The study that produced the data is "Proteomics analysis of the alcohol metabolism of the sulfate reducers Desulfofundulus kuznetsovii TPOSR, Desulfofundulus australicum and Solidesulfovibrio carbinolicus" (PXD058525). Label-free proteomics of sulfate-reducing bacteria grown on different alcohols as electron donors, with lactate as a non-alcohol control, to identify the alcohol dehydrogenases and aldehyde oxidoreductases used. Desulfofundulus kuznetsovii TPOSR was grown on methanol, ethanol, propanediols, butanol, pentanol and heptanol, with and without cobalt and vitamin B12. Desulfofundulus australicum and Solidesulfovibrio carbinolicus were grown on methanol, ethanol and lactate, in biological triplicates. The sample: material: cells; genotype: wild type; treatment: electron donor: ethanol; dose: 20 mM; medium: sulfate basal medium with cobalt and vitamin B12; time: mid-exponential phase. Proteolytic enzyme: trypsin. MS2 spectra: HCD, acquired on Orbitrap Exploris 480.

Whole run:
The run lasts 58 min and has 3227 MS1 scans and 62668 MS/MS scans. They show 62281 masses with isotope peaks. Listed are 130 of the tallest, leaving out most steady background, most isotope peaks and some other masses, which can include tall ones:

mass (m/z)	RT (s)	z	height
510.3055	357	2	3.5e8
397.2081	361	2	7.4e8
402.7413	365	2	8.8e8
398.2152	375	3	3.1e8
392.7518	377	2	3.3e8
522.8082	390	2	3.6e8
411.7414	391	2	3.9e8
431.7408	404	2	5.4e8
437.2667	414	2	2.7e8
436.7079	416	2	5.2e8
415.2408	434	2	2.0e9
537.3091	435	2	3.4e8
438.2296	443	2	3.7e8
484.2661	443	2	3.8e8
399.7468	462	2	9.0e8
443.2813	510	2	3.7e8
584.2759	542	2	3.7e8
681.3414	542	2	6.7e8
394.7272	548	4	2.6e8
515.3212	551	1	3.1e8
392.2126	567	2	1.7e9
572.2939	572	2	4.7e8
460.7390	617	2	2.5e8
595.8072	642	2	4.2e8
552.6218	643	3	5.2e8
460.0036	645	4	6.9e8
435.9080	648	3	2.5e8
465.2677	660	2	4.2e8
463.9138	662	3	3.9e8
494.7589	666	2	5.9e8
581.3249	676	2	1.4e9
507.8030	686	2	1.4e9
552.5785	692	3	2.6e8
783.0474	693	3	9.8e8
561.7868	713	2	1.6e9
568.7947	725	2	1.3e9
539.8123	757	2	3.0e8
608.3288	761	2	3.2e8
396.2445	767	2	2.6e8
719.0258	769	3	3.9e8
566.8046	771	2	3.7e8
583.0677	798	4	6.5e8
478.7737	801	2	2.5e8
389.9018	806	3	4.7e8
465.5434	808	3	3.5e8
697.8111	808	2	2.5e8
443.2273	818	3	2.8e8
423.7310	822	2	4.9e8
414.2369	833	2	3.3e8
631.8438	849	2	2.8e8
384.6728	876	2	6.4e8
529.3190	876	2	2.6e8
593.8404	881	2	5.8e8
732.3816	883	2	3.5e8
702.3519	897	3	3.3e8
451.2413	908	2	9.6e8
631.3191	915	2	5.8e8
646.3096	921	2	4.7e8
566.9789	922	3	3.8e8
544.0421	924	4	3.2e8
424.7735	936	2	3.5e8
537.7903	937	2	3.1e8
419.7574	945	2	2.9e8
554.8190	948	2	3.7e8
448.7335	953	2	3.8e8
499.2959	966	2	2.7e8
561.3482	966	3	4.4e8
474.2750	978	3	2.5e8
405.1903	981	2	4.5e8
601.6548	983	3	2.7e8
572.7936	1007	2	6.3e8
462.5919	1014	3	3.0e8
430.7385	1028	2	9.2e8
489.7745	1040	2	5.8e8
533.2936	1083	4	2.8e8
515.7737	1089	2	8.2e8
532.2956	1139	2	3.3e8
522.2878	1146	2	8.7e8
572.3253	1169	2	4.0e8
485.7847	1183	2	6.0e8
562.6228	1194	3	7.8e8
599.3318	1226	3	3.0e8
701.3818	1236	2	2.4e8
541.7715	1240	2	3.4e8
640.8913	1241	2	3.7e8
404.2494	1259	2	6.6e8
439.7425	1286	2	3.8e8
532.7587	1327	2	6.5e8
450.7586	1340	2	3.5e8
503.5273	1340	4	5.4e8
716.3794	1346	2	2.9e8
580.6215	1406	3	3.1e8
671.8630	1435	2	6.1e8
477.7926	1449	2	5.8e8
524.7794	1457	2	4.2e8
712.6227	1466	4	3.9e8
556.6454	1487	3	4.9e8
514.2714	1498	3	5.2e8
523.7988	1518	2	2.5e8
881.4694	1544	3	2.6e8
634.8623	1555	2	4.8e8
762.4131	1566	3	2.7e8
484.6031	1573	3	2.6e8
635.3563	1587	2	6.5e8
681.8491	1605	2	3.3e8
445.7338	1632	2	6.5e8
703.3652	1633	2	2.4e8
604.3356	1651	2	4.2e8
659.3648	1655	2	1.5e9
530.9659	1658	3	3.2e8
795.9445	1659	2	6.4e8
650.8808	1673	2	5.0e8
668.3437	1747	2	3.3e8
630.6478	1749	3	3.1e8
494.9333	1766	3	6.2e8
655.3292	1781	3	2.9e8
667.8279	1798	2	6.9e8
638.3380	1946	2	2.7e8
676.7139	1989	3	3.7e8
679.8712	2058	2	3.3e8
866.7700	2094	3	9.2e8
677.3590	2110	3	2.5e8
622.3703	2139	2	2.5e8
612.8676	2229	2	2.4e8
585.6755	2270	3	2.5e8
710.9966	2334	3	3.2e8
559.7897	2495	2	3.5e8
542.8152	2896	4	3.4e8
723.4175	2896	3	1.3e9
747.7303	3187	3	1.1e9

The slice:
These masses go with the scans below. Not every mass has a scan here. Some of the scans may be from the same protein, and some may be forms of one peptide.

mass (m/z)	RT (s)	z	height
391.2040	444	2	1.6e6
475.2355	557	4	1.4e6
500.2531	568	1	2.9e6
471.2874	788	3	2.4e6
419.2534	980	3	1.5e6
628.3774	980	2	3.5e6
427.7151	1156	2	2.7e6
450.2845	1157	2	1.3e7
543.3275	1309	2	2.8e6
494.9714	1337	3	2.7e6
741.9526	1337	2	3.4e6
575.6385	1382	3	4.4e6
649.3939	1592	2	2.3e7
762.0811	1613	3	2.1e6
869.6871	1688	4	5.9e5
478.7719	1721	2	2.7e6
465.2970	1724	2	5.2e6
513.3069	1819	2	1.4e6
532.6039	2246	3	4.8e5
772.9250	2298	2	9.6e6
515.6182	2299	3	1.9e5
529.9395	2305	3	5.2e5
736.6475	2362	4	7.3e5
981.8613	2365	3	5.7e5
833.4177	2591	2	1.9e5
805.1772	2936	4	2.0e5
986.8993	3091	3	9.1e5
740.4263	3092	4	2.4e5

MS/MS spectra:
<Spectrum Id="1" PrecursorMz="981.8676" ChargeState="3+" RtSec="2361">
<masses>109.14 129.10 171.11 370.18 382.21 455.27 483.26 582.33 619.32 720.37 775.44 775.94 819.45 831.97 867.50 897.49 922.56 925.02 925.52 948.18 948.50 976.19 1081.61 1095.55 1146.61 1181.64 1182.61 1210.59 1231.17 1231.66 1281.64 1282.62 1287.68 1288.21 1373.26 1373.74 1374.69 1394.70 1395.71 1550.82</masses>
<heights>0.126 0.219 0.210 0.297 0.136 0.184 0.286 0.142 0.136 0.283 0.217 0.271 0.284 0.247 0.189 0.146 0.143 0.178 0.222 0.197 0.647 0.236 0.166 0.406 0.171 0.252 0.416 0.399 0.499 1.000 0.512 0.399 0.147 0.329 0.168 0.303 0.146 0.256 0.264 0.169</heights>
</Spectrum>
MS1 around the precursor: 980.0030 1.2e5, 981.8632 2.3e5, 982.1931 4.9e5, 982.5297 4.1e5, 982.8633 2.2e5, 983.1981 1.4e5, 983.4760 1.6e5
Matches:
- TPGNIVAIRPMKDGVIADFEVTEAMLR	fairly confident, 90%
Protein: Cell shape-determining protein MreB (mreB, A0A4P6HS81, Solidesulfovibrio carbinolicus)
Fragment matches: [(948.50, "y_8+"), (1281.64, "y_11+"), (1231.17, "y_22++"), (1095.55, "y_9+"), (1210.59, "y_10+"), (370.18, "b_4+"), (483.26, "b_5+"), (819.45, "y_7+"), (720.37, "y_6+"), (775.94, "b_15++ M+1"), (1395.71, "y_12+ M+1"), (1394.70, "y_12+"), (1181.64, "y_21++"), (831.97, "b_16++"), (976.19, "precursor-NH3+++"), (925.52, "b_18++ M+1"), (775.44, "b_15++"), (171.11, "a_2+"), (948.18, "y_26+++"), (867.50, "b_17++"), (455.27, "a_5+"), (925.02, "b_18++"), (1550.82, "y_14+"), (1373.26, "y_25++"), (1287.68, "y_23++"), (922.56, "b_9+"), (582.33, "b_6+"), (382.21, "internal-PGNI"), (619.32, "y_5+")]

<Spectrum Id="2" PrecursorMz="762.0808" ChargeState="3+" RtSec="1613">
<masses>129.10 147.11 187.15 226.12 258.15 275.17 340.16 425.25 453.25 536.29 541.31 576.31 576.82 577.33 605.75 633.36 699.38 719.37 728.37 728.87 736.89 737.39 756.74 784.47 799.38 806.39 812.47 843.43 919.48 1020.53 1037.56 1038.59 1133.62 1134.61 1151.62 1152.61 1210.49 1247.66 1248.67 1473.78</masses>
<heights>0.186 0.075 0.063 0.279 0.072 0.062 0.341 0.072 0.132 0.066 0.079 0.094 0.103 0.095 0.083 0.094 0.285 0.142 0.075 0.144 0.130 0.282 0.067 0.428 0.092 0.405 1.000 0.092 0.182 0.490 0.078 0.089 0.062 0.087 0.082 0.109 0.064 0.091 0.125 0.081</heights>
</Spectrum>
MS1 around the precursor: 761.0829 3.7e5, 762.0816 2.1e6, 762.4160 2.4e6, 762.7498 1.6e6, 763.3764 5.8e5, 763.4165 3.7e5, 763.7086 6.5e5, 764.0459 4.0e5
Matches:
- GRDLVTGIPQNITISSEEVQK	confident, 99%
Protein: Cell shape-determining protein MreB (mreB, A0A4P6HS81, Solidesulfovibrio carbinolicus)
Fragment matches: [(812.47, "b_8+"), (1020.53, "y_9+"), (784.47, "a_8+"), (806.39, "y_7+"), (340.16, "internal-PQN"), (699.38, "b_7+"), (226.12, "internal-PQ"), (129.10, "y_1-H2O+"), (919.48, "y_8+"), (719.37, "y_6+"), (453.25, "internal-IPQN"), (736.89, "y_13++"), (1248.67, "y_11+ M+1"), (576.82, "b_11++ M+1"), (576.31, "b_11++"), (1247.66, "y_11+"), (1134.61, "b_11-NH3+"), (1151.62, "b_11+"), (541.31, "b_5+"), (1037.56, "b_10+"), (147.11, "y_1+"), (728.37, "y_13-NH3++"), (258.15, "y_2-NH3+"), (1133.62, "y_10+"), (275.17, "y_2+")]

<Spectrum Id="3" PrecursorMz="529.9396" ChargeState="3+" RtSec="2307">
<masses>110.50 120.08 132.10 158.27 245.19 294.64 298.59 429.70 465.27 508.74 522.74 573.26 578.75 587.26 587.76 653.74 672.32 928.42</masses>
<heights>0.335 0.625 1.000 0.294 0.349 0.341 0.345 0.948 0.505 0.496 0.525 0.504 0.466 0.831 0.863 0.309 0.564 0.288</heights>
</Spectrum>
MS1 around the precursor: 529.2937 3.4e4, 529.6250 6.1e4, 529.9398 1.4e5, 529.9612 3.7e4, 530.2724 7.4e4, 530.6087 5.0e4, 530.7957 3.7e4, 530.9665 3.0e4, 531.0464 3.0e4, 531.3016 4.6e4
Matches:
- DRTSHFNWEIGLL	fairly confident, 90%
Protein: Peptidase U32 (C3Y92_04625, A0A4P6HID1, Solidesulfovibrio carbinolicus)
Fragment matches: [(132.10, "y_1+"), (429.70, "b_7++"), (587.76, "b_9++ M+1"), (587.26, "b_9++"), (120.08, "F immonium"), (672.32, "b_11++"), (522.74, "b_8++"), (578.75, "b_9-NH3++"), (245.19, "y_2+")]

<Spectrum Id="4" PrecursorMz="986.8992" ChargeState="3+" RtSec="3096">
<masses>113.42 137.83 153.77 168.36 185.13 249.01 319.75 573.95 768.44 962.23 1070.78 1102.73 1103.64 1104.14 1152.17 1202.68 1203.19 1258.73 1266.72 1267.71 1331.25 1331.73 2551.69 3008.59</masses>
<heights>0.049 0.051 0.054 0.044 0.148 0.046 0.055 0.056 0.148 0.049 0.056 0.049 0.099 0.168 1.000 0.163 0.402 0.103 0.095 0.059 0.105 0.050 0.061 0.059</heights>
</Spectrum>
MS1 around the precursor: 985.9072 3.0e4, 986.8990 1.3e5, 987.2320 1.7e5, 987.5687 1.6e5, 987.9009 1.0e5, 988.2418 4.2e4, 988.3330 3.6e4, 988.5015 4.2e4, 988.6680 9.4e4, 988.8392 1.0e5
Matches:
- IALEQTPPELAADIVDRGIVLTGGGALLR	tentative, 60%
- another sequence or form	tentative, 40%
Protein: Cell shape-determining protein MreB (mreB, A0A4P6HS81, Solidesulfovibrio carbinolicus), if the peptide is right
Fragment matches: [(1152.17, "y_23++"), (1104.14, "y_22++ M+1"), (185.13, "b_2+"), (1331.25, "y_26++"), (1103.64, "y_22++"), (1266.72, "y_25++")]

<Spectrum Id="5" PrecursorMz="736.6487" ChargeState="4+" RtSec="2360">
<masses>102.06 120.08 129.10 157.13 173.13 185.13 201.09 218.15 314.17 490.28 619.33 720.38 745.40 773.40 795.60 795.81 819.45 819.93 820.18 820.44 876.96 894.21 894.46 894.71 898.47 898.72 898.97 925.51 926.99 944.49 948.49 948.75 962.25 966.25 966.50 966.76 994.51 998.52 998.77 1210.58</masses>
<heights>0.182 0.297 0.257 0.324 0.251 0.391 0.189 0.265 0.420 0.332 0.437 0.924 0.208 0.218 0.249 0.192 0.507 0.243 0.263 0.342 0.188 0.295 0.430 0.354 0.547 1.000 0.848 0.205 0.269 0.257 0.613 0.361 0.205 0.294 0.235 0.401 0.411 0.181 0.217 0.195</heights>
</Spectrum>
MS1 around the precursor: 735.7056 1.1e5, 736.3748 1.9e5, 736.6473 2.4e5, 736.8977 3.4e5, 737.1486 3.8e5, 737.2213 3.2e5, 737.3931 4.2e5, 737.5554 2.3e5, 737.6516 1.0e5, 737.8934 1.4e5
The same neutral mass as scan 1, at another charge and at about the same time. The peaks in common include that scan's y_5+, y_6+, y_7+, y_8+ and y_10+.
Matches:
- TPGNIVAIRPMKDGVIADFEVTEAMLR	tentative, 60%
- another sequence or form	tentative, 40%
Protein: Cell shape-determining protein MreB (mreB, A0A4P6HS81, Solidesulfovibrio carbinolicus), if the peptide is right
Fragment matches: [(720.38, "y_6+"), (948.49, "y_8+"), (819.45, "y_7+"), (619.33, "y_5+"), (490.28, "y_4+"), (120.08, "F immonium"), (1210.58, "y_10+"), (102.06, "E immonium"), (998.52, "b_19++")]

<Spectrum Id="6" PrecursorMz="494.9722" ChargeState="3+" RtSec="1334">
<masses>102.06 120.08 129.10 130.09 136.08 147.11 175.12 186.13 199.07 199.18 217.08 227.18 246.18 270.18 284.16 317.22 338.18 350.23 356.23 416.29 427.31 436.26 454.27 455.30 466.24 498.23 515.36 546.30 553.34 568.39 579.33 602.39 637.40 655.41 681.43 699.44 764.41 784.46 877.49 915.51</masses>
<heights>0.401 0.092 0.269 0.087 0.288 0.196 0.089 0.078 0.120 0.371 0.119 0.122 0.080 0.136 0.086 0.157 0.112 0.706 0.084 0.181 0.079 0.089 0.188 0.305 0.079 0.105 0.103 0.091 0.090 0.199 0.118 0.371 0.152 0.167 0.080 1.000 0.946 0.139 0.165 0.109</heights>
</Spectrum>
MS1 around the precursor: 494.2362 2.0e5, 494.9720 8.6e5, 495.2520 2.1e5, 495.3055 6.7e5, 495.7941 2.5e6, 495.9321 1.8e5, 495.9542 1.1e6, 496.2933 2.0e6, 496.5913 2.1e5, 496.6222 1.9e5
Matches:
- GKGIVLSEPSVVAVK	confident, 99%
Protein: Cell shape-determining protein MreB (mreB, A0A4P6HS81, Solidesulfovibrio carbinolicus)
Fragment matches: [(699.44, "y_7+"), (350.23, "y_7++"), (102.06, "E immonium"), (602.39, "y_6+"), (455.30, "b_5+"), (129.10, "y_1-H2O+"), (568.39, "b_6+"), (147.11, "y_1+"), (454.27, "internal-PSVVA"), (416.29, "y_4+"), (655.41, "b_7+"), (317.22, "y_3+"), (637.40, "b_7-H2O+"), (784.46, "b_8+"), (270.18, "internal-GIV"), (199.07, "internal-SE-H2O"), (217.08, "internal-SE"), (915.51, "y_9+"), (515.36, "y_5+"), (553.34, "internal-PSVVAV"), (130.09, "y_1-NH3+"), (284.16, "internal-PSV"), (356.23, "b_4+"), (246.18, "y_2+"), (681.43, "y_7-H2O+"), (427.31, "a_5+"), (186.13, "b_2+")]

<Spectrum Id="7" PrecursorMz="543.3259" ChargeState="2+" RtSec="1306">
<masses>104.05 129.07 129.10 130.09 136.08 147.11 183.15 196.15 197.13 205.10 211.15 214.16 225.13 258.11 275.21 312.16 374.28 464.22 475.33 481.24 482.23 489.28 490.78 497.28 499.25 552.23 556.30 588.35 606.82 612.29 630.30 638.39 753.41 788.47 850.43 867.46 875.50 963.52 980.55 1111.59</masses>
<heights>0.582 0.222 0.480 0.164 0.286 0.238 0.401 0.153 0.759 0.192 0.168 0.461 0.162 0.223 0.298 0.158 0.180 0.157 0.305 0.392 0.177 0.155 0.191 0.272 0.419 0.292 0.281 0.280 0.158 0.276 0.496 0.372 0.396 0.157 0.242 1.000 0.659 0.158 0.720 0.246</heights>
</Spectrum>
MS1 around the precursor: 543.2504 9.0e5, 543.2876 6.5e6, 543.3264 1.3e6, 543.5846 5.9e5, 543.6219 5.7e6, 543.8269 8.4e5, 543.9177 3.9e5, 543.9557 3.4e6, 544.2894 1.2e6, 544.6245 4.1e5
Matches:
- PLSTVVLGSGR	leaning, 70%
- another sequence or form	doubtful, 30%
Protein: Cell shape-determining protein MreB (mreB, A0A4P6HS81, Solidesulfovibrio carbinolicus), if the peptide is right
Fragment matches: [(875.50, "y_9+"), (183.15, "a_2+"), (588.35, "y_6+"), (211.15, "b_2+"), (788.47, "y_8+"), (489.28, "y_5+")]

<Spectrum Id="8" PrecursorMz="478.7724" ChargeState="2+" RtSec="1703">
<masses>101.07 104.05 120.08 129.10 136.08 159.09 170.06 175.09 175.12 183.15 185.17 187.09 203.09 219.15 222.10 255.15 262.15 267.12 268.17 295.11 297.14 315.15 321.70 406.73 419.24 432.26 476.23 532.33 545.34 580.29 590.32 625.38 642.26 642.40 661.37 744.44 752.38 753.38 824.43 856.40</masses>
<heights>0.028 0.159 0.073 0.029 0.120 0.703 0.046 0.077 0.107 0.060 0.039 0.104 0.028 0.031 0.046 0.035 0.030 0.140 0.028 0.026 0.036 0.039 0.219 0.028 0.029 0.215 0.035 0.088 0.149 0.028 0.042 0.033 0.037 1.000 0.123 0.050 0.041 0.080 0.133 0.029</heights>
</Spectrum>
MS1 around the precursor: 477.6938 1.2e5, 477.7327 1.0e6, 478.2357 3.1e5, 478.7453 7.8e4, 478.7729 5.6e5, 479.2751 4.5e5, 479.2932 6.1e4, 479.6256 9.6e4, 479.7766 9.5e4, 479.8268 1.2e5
Matches:
- GAWPLGLSR	confident, 99%
Protein: Peptidase U32 (C3Y92_04625, A0A4P6HID1, Solidesulfovibrio carbinolicus)
Fragment matches: [(642.40, "y_6+"), (159.09, "W immonium"), (321.70, "y_6++"), (432.26, "y_4+"), (545.34, "y_5+"), (175.12, "y_1+"), (315.15, "b_3+"), (297.14, "b_3-H2O+"), (625.38, "y_6-NH3+"), (262.15, "y_2+"), (268.17, "internal-PLG"), (101.07, "a_2+")]

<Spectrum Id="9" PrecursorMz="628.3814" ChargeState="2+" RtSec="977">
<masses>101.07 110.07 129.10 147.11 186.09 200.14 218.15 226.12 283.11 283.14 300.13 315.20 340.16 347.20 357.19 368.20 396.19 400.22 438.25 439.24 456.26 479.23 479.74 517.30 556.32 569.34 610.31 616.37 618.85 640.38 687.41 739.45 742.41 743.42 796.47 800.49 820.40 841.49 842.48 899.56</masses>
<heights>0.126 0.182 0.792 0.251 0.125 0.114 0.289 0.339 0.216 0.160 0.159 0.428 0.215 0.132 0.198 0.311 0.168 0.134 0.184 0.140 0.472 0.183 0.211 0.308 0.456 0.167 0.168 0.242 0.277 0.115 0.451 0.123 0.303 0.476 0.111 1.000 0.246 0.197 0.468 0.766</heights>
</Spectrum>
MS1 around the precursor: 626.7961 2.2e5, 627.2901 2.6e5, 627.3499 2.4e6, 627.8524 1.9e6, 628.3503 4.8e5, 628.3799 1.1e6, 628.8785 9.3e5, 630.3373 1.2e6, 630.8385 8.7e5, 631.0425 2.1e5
Matches:
- GGNKVLAVGLEAK	fairly confident, 90%
Protein: Cell shape-determining protein MreB (mreB, A0A4P6HS81, Solidesulfovibrio carbinolicus)
Fragment matches: [(800.49, "y_8+"), (129.10, "y_1-H2O+"), (899.56, "y_9+"), (456.26, "b_5+"), (687.41, "y_7+"), (517.30, "y_5+"), (218.15, "y_2+"), (147.11, "y_1+"), (616.37, "y_6+"), (340.16, "b_4-NH3+"), (357.19, "b_4+"), (438.25, "b_5-H2O+"), (569.34, "b_6+"), (439.24, "b_5-NH3+"), (347.20, "y_3+"), (739.45, "b_8+"), (640.38, "b_7+"), (200.14, "y_2-H2O+"), (796.47, "b_9+")]

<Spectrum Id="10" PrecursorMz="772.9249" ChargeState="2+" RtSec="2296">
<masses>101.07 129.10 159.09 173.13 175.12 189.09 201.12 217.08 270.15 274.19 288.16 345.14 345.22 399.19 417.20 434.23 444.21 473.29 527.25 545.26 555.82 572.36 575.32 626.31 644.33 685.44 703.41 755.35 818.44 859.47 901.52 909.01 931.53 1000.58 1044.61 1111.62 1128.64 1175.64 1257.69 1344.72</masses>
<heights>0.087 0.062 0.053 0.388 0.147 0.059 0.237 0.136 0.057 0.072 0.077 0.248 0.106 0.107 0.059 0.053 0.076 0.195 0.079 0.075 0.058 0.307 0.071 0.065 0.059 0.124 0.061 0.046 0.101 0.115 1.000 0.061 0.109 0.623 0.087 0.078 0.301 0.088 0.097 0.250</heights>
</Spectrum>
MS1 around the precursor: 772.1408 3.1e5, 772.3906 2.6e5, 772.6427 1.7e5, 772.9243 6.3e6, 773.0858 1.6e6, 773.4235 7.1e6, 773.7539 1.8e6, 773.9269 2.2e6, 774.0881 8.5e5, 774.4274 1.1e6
Matches:
- SISEQVESIVQAVR	confident, 99%
Protein: Cell shape-determining protein MreB (mreB, A0A4P6HS81, Solidesulfovibrio carbinolicus)
Fragment matches: [(901.52, "y_8+"), (1000.58, "y_9+"), (173.13, "a_2+"), (572.36, "y_5+"), (1128.64, "y_10+"), (1344.72, "y_12+"), (345.14, "internal-SEQ"), (201.12, "b_2+"), (473.29, "y_4+"), (175.12, "y_1+"), (217.08, "internal-SE"), (685.44, "y_6+"), (399.19, "b_4-H2O+"), (345.22, "y_3+"), (1257.69, "y_11+"), (101.07, "Q immonium"), (527.25, "b_5-H2O+"), (1111.62, "y_10-NH3+"), (288.16, "b_3+"), (444.21, "internal-SEQV"), (545.26, "b_5+"), (274.19, "y_2+"), (626.31, "b_6-H2O+"), (644.33, "b_6+"), (417.20, "b_4+"), (189.09, "internal-SE-CO"), (555.82, "y_10-H2O++"), (270.15, "b_3-H2O+")]
Likely interfering peptide: WADKVGGDISIMLLDKASLER (3+), giving y_5+ 575.32, y_6+ 703.41, y_7+ 818.44, y_8+ 931.53, y_9+ 1044.61

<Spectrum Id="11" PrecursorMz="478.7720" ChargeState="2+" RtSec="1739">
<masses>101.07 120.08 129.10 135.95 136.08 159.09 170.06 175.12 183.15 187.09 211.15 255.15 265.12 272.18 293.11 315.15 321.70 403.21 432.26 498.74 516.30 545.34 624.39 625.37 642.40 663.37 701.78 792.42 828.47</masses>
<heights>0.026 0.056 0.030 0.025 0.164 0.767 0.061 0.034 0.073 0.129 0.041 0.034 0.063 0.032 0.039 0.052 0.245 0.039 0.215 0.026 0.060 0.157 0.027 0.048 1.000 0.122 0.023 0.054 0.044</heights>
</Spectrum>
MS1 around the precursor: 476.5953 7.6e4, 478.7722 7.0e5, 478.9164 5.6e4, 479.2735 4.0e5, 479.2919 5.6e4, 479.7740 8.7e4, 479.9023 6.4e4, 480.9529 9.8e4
The same precursor as scan 8. Recurring here: that scan's b_3+, y_1+, y_4+, y_5+, y_6+ and y_6++.
Matches:
- GAWPLGLSR	confident, 99%
Protein: Peptidase U32 (C3Y92_04625, A0A4P6HID1, Solidesulfovibrio carbinolicus)
Fragment matches: [(642.40, "y_6+"), (159.09, "W immonium"), (321.70, "y_6++"), (432.26, "y_4+"), (545.34, "y_5+"), (183.15, "internal-PL-CO"), (315.15, "b_3+"), (625.37, "y_6-NH3+"), (828.47, "y_7+"), (211.15, "internal-PL"), (175.12, "y_1+"), (624.39, "y_6-H2O+"), (101.07, "a_2+")]

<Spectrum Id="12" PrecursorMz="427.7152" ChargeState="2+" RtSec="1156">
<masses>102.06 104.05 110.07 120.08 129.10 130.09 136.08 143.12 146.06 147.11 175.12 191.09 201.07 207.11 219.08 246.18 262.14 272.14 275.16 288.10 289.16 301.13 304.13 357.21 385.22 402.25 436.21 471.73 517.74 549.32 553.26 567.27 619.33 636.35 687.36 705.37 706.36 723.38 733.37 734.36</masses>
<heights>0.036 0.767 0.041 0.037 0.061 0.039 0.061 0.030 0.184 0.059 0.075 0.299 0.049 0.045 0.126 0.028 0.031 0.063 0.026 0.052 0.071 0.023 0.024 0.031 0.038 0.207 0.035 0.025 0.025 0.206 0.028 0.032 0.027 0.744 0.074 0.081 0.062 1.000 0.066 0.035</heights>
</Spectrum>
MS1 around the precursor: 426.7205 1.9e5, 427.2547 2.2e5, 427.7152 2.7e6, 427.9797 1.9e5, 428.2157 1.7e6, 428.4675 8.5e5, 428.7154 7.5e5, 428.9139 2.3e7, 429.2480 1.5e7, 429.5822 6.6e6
Matches:
- MSSFLNR	confident, 99%
Protein: Cell shape-determining protein MreB (mreB, A0A4P6HS81, Solidesulfovibrio carbinolicus)
Fragment matches: [(723.38, "y_6+"), (104.05, "M immonium"), (636.35, "y_5+"), (191.09, "a_2+"), (402.25, "y_3+"), (549.32, "y_4+"), (219.08, "b_2+"), (705.37, "y_6-H2O+"), (175.12, "y_1+"), (289.16, "y_2+"), (272.14, "y_2-NH3+"), (706.36, "y_6-NH3+"), (288.10, "b_3-H2O+"), (201.07, "b_2-H2O+"), (385.22, "y_3-NH3+"), (120.08, "F immonium"), (619.33, "y_5-NH3+"), (275.16, "y_4++")]

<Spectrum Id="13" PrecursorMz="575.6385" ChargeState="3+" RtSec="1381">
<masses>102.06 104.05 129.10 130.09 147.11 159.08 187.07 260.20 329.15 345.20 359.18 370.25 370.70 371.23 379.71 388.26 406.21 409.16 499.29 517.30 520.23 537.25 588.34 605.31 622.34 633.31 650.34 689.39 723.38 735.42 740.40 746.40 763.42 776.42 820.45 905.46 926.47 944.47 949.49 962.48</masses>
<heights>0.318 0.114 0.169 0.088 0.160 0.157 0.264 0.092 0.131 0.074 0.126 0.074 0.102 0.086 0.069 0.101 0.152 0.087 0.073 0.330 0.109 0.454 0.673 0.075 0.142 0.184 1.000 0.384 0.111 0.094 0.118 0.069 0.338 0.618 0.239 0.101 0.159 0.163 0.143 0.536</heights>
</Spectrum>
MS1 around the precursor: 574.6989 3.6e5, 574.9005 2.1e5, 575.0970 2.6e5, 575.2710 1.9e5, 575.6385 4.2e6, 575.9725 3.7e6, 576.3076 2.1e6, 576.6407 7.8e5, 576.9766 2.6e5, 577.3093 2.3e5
Matches:
- KYNMLIGESTAEQIK	confident, 99%
Protein: Cell shape-determining protein MreB (mreB, A0A4P6HS81, Solidesulfovibrio carbinolicus)
Fragment matches: [(650.34, "b_5+"), (588.34, "y_5+"), (776.42, "y_7+"), (962.48, "y_9+"), (537.25, "b_4+"), (689.39, "y_6+"), (763.42, "b_6+"), (517.30, "y_4+"), (102.06, "E immonium"), (187.07, "internal-GE"), (820.45, "b_7+"), (633.31, "b_5-NH3+"), (129.10, "y_1-H2O+"), (944.47, "y_9-H2O+"), (147.11, "y_1+"), (159.08, "internal-GE-CO"), (406.21, "b_3+"), (949.49, "b_8+"), (622.34, "a_5+"), (329.15, "internal-AEQ"), (359.18, "internal-NML"), (104.05, "M immonium"), (520.23, "b_4-NH3+"), (905.46, "y_8+"), (388.26, "y_3+"), (735.42, "a_6+"), (260.20, "y_2+"), (130.09, "y_1-NH3+"), (409.16, "internal-YNM"), (371.23, "y_3-NH3+"), (345.20, "y_6++"), (370.25, "y_3-H2O+"), (499.29, "y_4-H2O+"), (746.40, "b_6-NH3+"), (379.71, "y_7-H2O++")]

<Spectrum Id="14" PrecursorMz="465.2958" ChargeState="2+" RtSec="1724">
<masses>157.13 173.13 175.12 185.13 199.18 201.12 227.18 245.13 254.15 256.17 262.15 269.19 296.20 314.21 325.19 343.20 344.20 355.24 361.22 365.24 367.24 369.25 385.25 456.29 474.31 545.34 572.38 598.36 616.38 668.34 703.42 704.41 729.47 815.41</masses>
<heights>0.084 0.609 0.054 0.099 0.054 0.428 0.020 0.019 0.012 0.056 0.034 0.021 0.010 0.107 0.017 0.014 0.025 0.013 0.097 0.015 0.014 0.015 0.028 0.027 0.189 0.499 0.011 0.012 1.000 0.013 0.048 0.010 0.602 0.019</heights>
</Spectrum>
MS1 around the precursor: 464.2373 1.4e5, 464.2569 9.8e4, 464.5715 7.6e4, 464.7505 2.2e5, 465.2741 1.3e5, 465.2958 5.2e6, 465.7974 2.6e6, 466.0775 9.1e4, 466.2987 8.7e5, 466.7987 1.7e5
Matches:
- SLIAAIVSR	confident, 99%
Protein: Peptidase U32 (C3Y92_04625, A0A4P6HID1, Solidesulfovibrio carbinolicus)
Fragment matches: [(616.38, "y_6+"), (173.13, "a_2+"), (729.47, "y_7+"), (545.34, "y_5+"), (201.12, "b_2+"), (474.31, "y_4+"), (314.21, "b_3+"), (185.13, "internal-IA"), (361.22, "y_3+"), (157.13, "internal-IA-CO"), (256.17, "internal-IAA"), (199.18, "internal-LI-CO"), (175.12, "y_1+"), (262.15, "y_2+"), (385.25, "b_4+"), (456.29, "b_5+"), (344.20, "y_3-NH3+"), (227.18, "internal-LI"), (245.13, "y_2-NH3+"), (365.24, "y_7++"), (369.25, "internal-LIAA"), (367.24, "b_4-H2O+"), (355.24, "internal-AAIV"), (598.36, "y_6-H2O+"), (296.20, "b_3-H2O+")]

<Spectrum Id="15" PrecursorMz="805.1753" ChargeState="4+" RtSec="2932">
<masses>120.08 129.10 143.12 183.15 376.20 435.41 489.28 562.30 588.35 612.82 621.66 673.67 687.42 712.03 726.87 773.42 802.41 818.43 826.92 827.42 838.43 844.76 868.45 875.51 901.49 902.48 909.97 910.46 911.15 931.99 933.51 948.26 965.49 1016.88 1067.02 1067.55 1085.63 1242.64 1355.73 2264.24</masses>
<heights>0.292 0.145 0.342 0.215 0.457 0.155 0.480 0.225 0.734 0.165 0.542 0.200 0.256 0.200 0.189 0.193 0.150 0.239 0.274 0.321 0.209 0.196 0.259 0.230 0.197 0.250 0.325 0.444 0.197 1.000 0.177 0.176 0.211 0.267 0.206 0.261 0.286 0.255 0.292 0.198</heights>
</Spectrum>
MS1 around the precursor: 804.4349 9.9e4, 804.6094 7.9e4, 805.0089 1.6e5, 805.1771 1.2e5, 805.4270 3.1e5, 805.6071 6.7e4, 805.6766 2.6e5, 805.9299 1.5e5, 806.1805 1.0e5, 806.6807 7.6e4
Matches:
- GLDQLLREETSLPITVVDDPLSTVVLGSGR, carrying a calcium ion in place of two protons (+37.947 Da) at an undetermined site	tentative, 40%
- another sequence or form	tentative, 60%
Protein: Cell shape-determining protein MreB (mreB, A0A4P6HS81, Solidesulfovibrio carbinolicus), if the peptide is right
Fragment matches: [(931.99, "y_18++"), (588.35, "y_6+"), (489.28, "y_5+"), (376.20, "y_4+"), (143.12, "a_2+"), (827.42, "y_16++ M+1"), (1355.73, "b_12+"), (1085.63, "y_11+"), (826.92, "y_16++"), (687.42, "y_7+"), (1242.64, "b_11+"), (875.51, "y_9+"), (1067.02, "b_19++"), (726.87, "y_14++"), (612.82, "b_11-H2O++")]

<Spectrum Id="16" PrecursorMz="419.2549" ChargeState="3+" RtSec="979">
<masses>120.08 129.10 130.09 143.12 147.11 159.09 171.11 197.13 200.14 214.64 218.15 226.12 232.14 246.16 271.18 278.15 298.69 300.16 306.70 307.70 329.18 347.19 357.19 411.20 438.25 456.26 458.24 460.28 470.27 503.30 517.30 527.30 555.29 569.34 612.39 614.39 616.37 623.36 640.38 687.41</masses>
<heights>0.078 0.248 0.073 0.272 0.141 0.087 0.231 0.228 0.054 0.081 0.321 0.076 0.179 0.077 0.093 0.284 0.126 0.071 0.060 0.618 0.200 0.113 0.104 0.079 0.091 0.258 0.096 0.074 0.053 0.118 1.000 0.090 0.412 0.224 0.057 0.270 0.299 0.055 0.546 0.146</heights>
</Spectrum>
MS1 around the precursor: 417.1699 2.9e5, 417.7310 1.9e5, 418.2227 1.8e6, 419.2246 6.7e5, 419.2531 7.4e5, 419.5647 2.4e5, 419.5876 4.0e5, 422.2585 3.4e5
Same neutral mass as scan 9, in a different charge state and at about the same time. Shared peaks include scan 9's b_6+, b_7+, y_1+, y_2+, y_3+, y_5+, y_6+ and y_7+.
Matches:
- GGNKVLAVGLEAK	confident, 99%
Protein: Cell shape-determining protein MreB (mreB, A0A4P6HS81, Solidesulfovibrio carbinolicus)
Fragment matches: [(517.30, "y_5+"), (640.38, "b_7+"), (218.15, "y_2+"), (616.37, "y_6+"), (143.12, "internal-AV-CO"), (456.26, "b_5+"), (129.10, "y_1-H2O+"), (171.11, "internal-AV"), (569.34, "b_6+"), (329.18, "y_3-H2O+"), (687.41, "y_7+"), (147.11, "y_1+"), (347.19, "y_3+"), (357.19, "b_4+"), (438.25, "b_5-H2O+"), (460.28, "y_4+"), (130.09, "y_1-NH3+"), (300.16, "internal-GLE"), (612.39, "a_7+"), (623.36, "b_7-NH3+"), (200.14, "y_2-H2O+")]

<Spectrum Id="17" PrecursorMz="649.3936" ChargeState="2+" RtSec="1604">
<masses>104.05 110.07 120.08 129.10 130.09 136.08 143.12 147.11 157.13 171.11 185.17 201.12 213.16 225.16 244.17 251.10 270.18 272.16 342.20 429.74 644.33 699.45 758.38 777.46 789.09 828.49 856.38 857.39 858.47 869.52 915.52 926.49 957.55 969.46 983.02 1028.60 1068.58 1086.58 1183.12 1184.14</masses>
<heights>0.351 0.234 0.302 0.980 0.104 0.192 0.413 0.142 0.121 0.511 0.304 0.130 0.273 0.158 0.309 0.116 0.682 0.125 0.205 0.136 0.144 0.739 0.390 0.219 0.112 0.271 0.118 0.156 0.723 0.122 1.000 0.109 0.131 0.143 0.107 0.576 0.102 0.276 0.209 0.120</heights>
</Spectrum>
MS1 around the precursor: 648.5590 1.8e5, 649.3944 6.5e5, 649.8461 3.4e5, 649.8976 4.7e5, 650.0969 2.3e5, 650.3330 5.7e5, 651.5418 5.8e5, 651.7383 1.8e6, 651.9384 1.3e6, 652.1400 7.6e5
Relative to scan 6, this peptide measures about 185.12 Da lighter. The peaks in common include that scan's y_1+, y_7+ and y_9+. Shifted by that mass: scan 6's b_4+ to 171.11 (b_2+ here), b_5+ to 270.18 (b_3+ here).
Matches:
- GIVLSEPSVVAVK	confident, 99%
Protein: Cell shape-determining protein MreB (mreB, A0A4P6HS81, Solidesulfovibrio carbinolicus)
Fragment matches: [(915.52, "y_9+"), (129.10, "y_1-H2O+"), (699.45, "y_7+"), (270.18, "b_3+"), (1028.60, "y_10+"), (171.11, "b_2+"), (143.12, "a_2+"), (828.49, "y_8+"), (147.11, "y_1+"), (130.09, "y_1-NH3+")]

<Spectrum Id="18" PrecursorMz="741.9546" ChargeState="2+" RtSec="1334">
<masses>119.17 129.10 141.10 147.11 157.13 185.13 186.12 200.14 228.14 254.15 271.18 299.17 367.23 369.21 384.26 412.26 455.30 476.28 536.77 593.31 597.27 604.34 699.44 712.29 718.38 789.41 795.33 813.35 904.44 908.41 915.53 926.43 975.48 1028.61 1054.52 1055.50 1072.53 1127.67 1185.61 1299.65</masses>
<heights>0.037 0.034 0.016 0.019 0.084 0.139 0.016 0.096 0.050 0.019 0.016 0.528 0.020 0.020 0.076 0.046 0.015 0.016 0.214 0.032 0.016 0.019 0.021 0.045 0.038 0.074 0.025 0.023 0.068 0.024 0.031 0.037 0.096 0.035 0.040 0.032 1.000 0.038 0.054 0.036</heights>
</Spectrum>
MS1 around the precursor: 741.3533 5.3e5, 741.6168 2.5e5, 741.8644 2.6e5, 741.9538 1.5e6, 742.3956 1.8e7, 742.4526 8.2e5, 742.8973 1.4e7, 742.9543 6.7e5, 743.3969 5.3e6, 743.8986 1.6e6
The same neutral mass as scan 6, at another charge and at about the same time. Shared peaks include that scan's b_2+, b_5+, y_1+, y_7+ and y_9+.
Matches:
- GKGIVLSEPSVVAVK	fairly confident, 90%
Protein: Cell shape-determining protein MreB (mreB, A0A4P6HS81, Solidesulfovibrio carbinolicus)
Fragment matches: [(1127.67, "y_11+"), (1028.61, "y_10+"), (129.10, "y_1-H2O+"), (915.53, "y_9+"), (699.44, "y_7+"), (147.11, "y_1+"), (186.12, "b_2+"), (455.30, "b_5+")]
Likely interfering peptide: ALNLPADANQDTIK (2+), giving b_2+ 185.13, b_3+ 299.17, b_4+ 412.26, y_4+ 476.28, y_5+ 604.34, y_6+ 718.38, y_7+ 789.41, y_8+ 904.44, y_9+ 975.48, y_10+ 1072.53, y_11+ 1185.61, y_12+ 1299.65

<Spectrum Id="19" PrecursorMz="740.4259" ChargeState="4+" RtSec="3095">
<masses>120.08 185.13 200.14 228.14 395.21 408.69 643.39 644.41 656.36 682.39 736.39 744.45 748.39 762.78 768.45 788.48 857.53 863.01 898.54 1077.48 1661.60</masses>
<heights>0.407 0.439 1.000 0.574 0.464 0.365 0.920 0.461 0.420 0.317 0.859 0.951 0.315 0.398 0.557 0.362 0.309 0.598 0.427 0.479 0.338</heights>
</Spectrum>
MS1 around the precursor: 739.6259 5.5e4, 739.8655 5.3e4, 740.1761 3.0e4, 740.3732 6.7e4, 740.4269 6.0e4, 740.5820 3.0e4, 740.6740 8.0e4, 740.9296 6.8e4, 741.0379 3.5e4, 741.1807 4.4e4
Matches:
- IALEQTPPELAADIVDRGIVLTGGGALLR	fairly confident, 90%
Protein: Cell shape-determining protein MreB (mreB, A0A4P6HS81, Solidesulfovibrio carbinolicus)
Fragment matches: [(744.45, "y_8+"), (643.39, "y_7+"), (736.39, "b_7-NH3+"), (863.01, "y_17++"), (768.45, "y_23+++"), (185.13, "b_2+"), (898.54, "y_18++"), (656.36, "b_6+"), (857.53, "y_9+")]

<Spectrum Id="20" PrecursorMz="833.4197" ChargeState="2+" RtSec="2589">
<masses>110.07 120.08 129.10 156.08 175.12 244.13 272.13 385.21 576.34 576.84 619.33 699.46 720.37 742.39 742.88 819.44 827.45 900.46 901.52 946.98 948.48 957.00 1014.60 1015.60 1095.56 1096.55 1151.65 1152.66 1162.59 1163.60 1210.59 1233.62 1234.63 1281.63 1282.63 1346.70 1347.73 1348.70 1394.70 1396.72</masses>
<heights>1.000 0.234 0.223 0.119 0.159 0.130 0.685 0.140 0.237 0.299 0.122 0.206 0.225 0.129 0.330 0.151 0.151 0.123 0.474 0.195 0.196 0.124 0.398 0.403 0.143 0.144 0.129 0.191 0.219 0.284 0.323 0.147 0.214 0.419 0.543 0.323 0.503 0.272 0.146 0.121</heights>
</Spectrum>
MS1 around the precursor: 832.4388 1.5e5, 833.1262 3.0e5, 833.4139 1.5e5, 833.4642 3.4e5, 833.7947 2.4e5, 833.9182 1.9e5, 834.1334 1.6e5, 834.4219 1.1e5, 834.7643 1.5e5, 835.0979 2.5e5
Compared with scan 1, the neutral mass is about 1277.76 Da lighter. The peaks in common include that scan's y_5+, y_6+, y_7+, y_9+, y_10+, y_11+ and y_12+.
Matches:
- DGVIADFEVTEAMLR	confident, 99%
Protein: Cell shape-determining protein MreB (mreB, A0A4P6HS81, Solidesulfovibrio carbinolicus)
Fragment matches: [(272.13, "b_3+"), (1282.63, "y_11+ M+1"), (1281.63, "y_11+"), (1210.59, "y_10+"), (120.08, "F immonium"), (720.37, "y_6+"), (948.48, "y_8+"), (175.12, "y_1+"), (819.44, "y_7+"), (1394.70, "y_12+"), (1095.56, "y_9+"), (385.21, "b_4+"), (244.13, "a_3+"), (619.33, "y_5+")]
Likely interfering peptide: ATESIFRELDAIHLSDLLVQAR (3+), giving y_8+ 901.52, y_9+ 1014.60, b_10+ 1162.59, b_11+ 1233.62

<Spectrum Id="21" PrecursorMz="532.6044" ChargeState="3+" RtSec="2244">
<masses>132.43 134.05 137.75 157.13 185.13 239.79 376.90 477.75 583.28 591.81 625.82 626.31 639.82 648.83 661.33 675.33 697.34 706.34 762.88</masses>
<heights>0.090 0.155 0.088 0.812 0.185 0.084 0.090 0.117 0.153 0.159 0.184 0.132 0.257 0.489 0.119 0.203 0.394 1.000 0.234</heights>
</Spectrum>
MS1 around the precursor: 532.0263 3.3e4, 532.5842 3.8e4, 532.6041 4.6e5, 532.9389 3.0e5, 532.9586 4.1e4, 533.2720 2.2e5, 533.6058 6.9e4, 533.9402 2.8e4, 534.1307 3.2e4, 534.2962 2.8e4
Matches:
- ALDNLDVLKEVTID with a calcium ion in place of two protons (+37.947 Da) (unlocalised)	fairly confident, 90%
Protein: Cell shape-determining protein MreB (mreB, A0A4P6HS81, Solidesulfovibrio carbinolicus)
Fragment matches: [(706.34, "y_12++"), (157.13, "a_2+"), (648.83, "y_11++"), (697.34, "y_12-H2O++"), (639.82, "y_11-H2O++"), (762.88, "y_13++"), (185.13, "b_2+"), (591.81, "y_10++"), (134.05, "y_1+"), (477.75, "y_8++")]

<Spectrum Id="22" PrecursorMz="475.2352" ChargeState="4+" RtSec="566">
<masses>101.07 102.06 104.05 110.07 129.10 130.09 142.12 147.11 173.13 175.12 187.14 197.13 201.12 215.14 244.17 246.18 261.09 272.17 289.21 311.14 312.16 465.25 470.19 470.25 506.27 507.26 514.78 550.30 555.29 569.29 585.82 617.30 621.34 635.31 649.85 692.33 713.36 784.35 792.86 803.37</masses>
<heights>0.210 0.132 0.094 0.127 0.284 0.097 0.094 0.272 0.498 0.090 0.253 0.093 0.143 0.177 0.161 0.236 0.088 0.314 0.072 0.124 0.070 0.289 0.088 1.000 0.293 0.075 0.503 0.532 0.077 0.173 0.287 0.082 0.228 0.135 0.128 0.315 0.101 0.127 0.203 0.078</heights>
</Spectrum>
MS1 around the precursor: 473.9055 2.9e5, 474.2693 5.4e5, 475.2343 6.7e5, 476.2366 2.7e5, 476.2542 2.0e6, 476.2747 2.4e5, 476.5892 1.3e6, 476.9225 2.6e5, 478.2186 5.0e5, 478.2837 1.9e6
Matches:
- ITVGSAHHSTSQGEMEVK	fairly confident, 90%
Protein: Cell shape-determining protein MreB (mreB, A0A4P6HS81, Solidesulfovibrio carbinolicus)
Fragment matches: [(692.33, "y_6+"), (506.27, "y_4+"), (129.10, "y_1-H2O+"), (147.11, "y_1+"), (187.14, "a_2+"), (246.18, "y_2+"), (101.07, "Q immonium"), (792.86, "y_15++"), (215.14, "b_2+"), (635.31, "y_5+"), (102.06, "E immonium"), (784.35, "y_15-NH3++"), (110.07, "H immonium"), (130.09, "y_1-NH3+"), (104.05, "M immonium"), (197.13, "b_2-H2O+"), (617.30, "y_5-H2O+"), (803.37, "y_7-NH3+")]

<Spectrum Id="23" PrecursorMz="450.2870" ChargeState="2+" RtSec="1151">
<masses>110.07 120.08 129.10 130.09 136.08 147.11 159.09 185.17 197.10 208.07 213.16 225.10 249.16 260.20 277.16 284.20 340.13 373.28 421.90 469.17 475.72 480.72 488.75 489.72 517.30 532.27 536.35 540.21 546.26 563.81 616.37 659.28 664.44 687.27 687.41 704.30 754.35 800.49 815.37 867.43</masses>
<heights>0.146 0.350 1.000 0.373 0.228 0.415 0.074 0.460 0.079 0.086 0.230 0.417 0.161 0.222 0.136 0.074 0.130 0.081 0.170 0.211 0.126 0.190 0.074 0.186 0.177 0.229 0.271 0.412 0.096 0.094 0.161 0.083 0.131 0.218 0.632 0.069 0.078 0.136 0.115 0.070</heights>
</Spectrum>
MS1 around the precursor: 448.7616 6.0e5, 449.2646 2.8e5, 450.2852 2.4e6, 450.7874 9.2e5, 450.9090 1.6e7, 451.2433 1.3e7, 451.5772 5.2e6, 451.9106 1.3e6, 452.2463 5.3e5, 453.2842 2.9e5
Compared with scan 16, the neutral mass is about 356.18 Da lighter. Shared peaks include scan 16's y_1+, y_5+, y_6+ and y_7+. Shifted by that mass: that scan's b_6+ to 213.16 (b_2+ here), b_7+ to 284.20 (b_3+ here).
Matches:
- VLAVGLEAK	confident, 99%
Protein: Cell shape-determining protein MreB (mreB, A0A4P6HS81, Solidesulfovibrio carbinolicus)
Fragment matches: [(129.10, "y_1-H2O+"), (687.41, "y_7+"), (185.17, "a_2+"), (147.11, "y_1+"), (130.09, "y_1-NH3+"), (213.16, "b_2+"), (517.30, "y_5+"), (616.37, "y_6+"), (800.49, "y_8+"), (284.20, "b_3+")]
Likely interfering peptide: SHDEAFKYIIK (3+), giving b_2+ 225.10, y_2+ 260.20, b_3+ 340.13, y_3+ 373.28, b_4+ 469.17, y_4+ 536.35, b_5+ 540.21, y_5+ 664.44, b_6+ 687.27, b_7+ 815.37

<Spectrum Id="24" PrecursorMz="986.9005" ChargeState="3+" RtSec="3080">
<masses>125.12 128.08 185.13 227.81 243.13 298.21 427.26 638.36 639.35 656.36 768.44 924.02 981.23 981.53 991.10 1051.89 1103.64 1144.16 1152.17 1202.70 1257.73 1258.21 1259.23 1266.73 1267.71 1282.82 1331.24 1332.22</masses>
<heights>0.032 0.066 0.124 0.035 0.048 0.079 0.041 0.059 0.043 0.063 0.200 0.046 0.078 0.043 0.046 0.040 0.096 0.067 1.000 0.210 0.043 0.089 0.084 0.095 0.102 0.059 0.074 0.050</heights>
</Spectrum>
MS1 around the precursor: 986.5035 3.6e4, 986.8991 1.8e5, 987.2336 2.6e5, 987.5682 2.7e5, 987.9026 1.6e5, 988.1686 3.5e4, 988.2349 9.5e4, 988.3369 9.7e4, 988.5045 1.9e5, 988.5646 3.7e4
Matches:
- IALEQTPPELAADIVDRGIVLTGGGALLR	fairly confident, 90%
Protein: Cell shape-determining protein MreB (mreB, A0A4P6HS81, Solidesulfovibrio carbinolicus)
Fragment matches: [(1152.17, "y_23++"), (1202.70, "y_24++"), (185.13, "b_2+"), (1103.64, "y_22++"), (1266.73, "y_25++"), (1258.21, "y_25-NH3++"), (298.21, "b_3+"), (981.23, "precursor-NH3+++"), (1331.24, "y_26++"), (656.36, "b_6+"), (638.36, "b_6-H2O+"), (1282.82, "y_13+"), (1257.73, "y_25-H2O++"), (639.35, "b_6-NH3+"), (427.26, "b_4+")]

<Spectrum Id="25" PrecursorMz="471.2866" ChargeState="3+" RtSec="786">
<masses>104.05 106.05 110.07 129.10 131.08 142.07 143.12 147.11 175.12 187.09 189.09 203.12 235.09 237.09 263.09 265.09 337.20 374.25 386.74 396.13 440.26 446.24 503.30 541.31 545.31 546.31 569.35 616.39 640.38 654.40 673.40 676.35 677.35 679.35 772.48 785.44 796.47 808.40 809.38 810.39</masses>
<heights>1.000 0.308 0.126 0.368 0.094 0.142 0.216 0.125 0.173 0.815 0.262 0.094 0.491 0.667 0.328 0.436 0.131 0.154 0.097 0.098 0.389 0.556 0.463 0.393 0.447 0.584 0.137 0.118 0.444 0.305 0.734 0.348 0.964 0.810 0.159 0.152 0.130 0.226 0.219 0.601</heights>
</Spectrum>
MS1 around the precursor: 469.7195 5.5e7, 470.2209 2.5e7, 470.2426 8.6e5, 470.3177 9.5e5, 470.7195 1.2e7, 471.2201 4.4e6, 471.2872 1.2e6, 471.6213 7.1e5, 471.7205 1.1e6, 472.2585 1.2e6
Compared with scan 9, the neutral mass is about 156.09 Da heavier. Shared peaks include scan 9's b_6+, b_7+ and b_9+. Shifted by that mass: scan 9's y_3+ to 503.30 (y_4+ here), y_5+ to 673.40 (y_6+ here), y_6+ to 772.48 (y_7+ here).
Matches:
- GGNKVLAVGLEAKR	confident, 99%
Protein: Cell shape-determining protein MreB (mreB, A0A4P6HS81, Solidesulfovibrio carbinolicus)
Fragment matches: [(673.40, "y_6+"), (546.31, "b_12-H2O++"), (503.30, "y_4+"), (640.38, "b_7+"), (175.12, "y_1+"), (772.48, "y_7+"), (374.25, "y_3+"), (569.35, "b_6+"), (337.20, "y_6++"), (796.47, "b_9+"), (616.39, "y_5+"), (386.74, "y_7++")]

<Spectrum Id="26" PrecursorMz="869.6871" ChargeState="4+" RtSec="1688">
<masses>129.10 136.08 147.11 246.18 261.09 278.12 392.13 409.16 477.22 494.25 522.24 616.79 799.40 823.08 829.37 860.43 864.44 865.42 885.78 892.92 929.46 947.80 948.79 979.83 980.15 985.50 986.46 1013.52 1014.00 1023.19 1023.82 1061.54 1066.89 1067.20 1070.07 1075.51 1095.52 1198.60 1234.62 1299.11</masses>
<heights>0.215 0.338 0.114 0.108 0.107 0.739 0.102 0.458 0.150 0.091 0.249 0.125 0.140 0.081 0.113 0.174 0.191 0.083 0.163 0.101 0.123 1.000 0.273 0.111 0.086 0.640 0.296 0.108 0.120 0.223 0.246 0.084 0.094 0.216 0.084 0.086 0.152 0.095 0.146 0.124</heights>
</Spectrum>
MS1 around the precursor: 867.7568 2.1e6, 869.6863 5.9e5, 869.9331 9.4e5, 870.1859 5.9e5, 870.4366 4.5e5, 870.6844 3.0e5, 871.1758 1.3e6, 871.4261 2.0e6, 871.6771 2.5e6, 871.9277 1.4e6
Matches:
- YNMLIGESTAEQIKITVGSAHHSTSQGEMEVK	fairly confident, 90%
Protein: Cell shape-determining protein MreB (mreB, A0A4P6HS81, Solidesulfovibrio carbinolicus)
Fragment matches: [(947.80, "b_27+++"), (278.12, "b_2+"), (985.50, "y_28+++"), (409.16, "b_3+"), (136.08, "Y immonium"), (522.24, "b_4+"), (1023.19, "y_29+++"), (129.10, "y_1-H2O+"), (885.78, "y_25+++"), (1095.52, "y_10+"), (1234.62, "b_23++"), (799.40, "y_22+++"), (616.79, "y_11++"), (147.11, "y_1+"), (1013.52, "y_19++"), (246.18, "y_2+"), (261.09, "b_2-NH3+"), (392.13, "b_3-NH3+"), (892.92, "y_17++"), (1198.60, "y_22++"), (494.25, "a_4+"), (1061.54, "y_20-NH3++"), (865.42, "precursor-NH3++++"), (823.08, "y_23+++")]

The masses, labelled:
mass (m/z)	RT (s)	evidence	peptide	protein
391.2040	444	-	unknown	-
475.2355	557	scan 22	ITVGSAHHSTSQGEMEVK	mreB
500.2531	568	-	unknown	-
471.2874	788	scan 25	GGNKVLAVGLEAKR	mreB
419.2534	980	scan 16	GGNKVLAVGLEAK	mreB
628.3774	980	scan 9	GGNKVLAVGLEAK	mreB
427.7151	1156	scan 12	MSSFLNR	mreB
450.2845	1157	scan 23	VLAVGLEAK	mreB
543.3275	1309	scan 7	PLSTVVLGSGR (uncertain)	mreB, if the peptide is right
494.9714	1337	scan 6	GKGIVLSEPSVVAVK	mreB
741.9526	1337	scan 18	GKGIVLSEPSVVAVK	mreB
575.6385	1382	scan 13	KYNMLIGESTAEQIK	mreB
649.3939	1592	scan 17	GIVLSEPSVVAVK	mreB
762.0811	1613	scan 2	GRDLVTGIPQNITISSEEVQK	mreB
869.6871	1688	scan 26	YNMLIGESTAEQIKITVGSAHHSTSQGEMEVK	mreB
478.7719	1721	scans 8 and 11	GAWPLGLSR	Peptidase U32 (A0A4P6HID1)
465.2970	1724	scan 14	SLIAAIVSR	Peptidase U32 (A0A4P6HID1)
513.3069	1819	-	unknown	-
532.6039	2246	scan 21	ALDNLDVLKEVTID, carrying a calcium ion in place of two protons (+37.947 Da) at an undetermined site	mreB
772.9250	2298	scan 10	SISEQVESIVQAVR	mreB
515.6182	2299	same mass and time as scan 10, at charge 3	SISEQVESIVQAVR	mreB
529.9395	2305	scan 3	DRTSHFNWEIGLL	Peptidase U32 (A0A4P6HID1)
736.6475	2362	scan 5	TPGNIVAIRPMKDGVIADFEVTEAMLR (uncertain)	mreB, if the peptide is right
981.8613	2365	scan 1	TPGNIVAIRPMKDGVIADFEVTEAMLR	mreB
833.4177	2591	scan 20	DGVIADFEVTEAMLR	mreB
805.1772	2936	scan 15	GLDQLLREETSLPITVVDDPLSTVVLGSGR, carrying a calcium ion in place of two protons (+37.947 Da) at an undetermined site (only a guess)	mreB, if the peptide is right
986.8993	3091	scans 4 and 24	IALEQTPPELAADIVDRGIVLTGGGALLR	mreB
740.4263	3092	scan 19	IALEQTPPELAADIVDRGIVLTGGGALLR	mreB

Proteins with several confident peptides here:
- Scans 1, 2, 6, 9, 10, 12, 13, 16, 17, 18, 19, 20, 21, 22, 23, 24, 25 and 26: 15 peptides of Cell shape-determining protein MreB (mreB, A0A4P6HS81, Solidesulfovibrio carbinolicus). These scans cover residues 1-7, 31-45, 50-63, 68-94, 206-302 and 333-346 of its 346 residues. Scans 4, 5, 7 and 15 may belong here too.
- Scans 3, 8, 11 and 14: 3 peptides of Peptidase U32 (C3Y92_04625, A0A4P6HID1, Solidesulfovibrio carbinolicus). These scans cover residues 485-493, 571-579 and 648-660 of its 660 residues.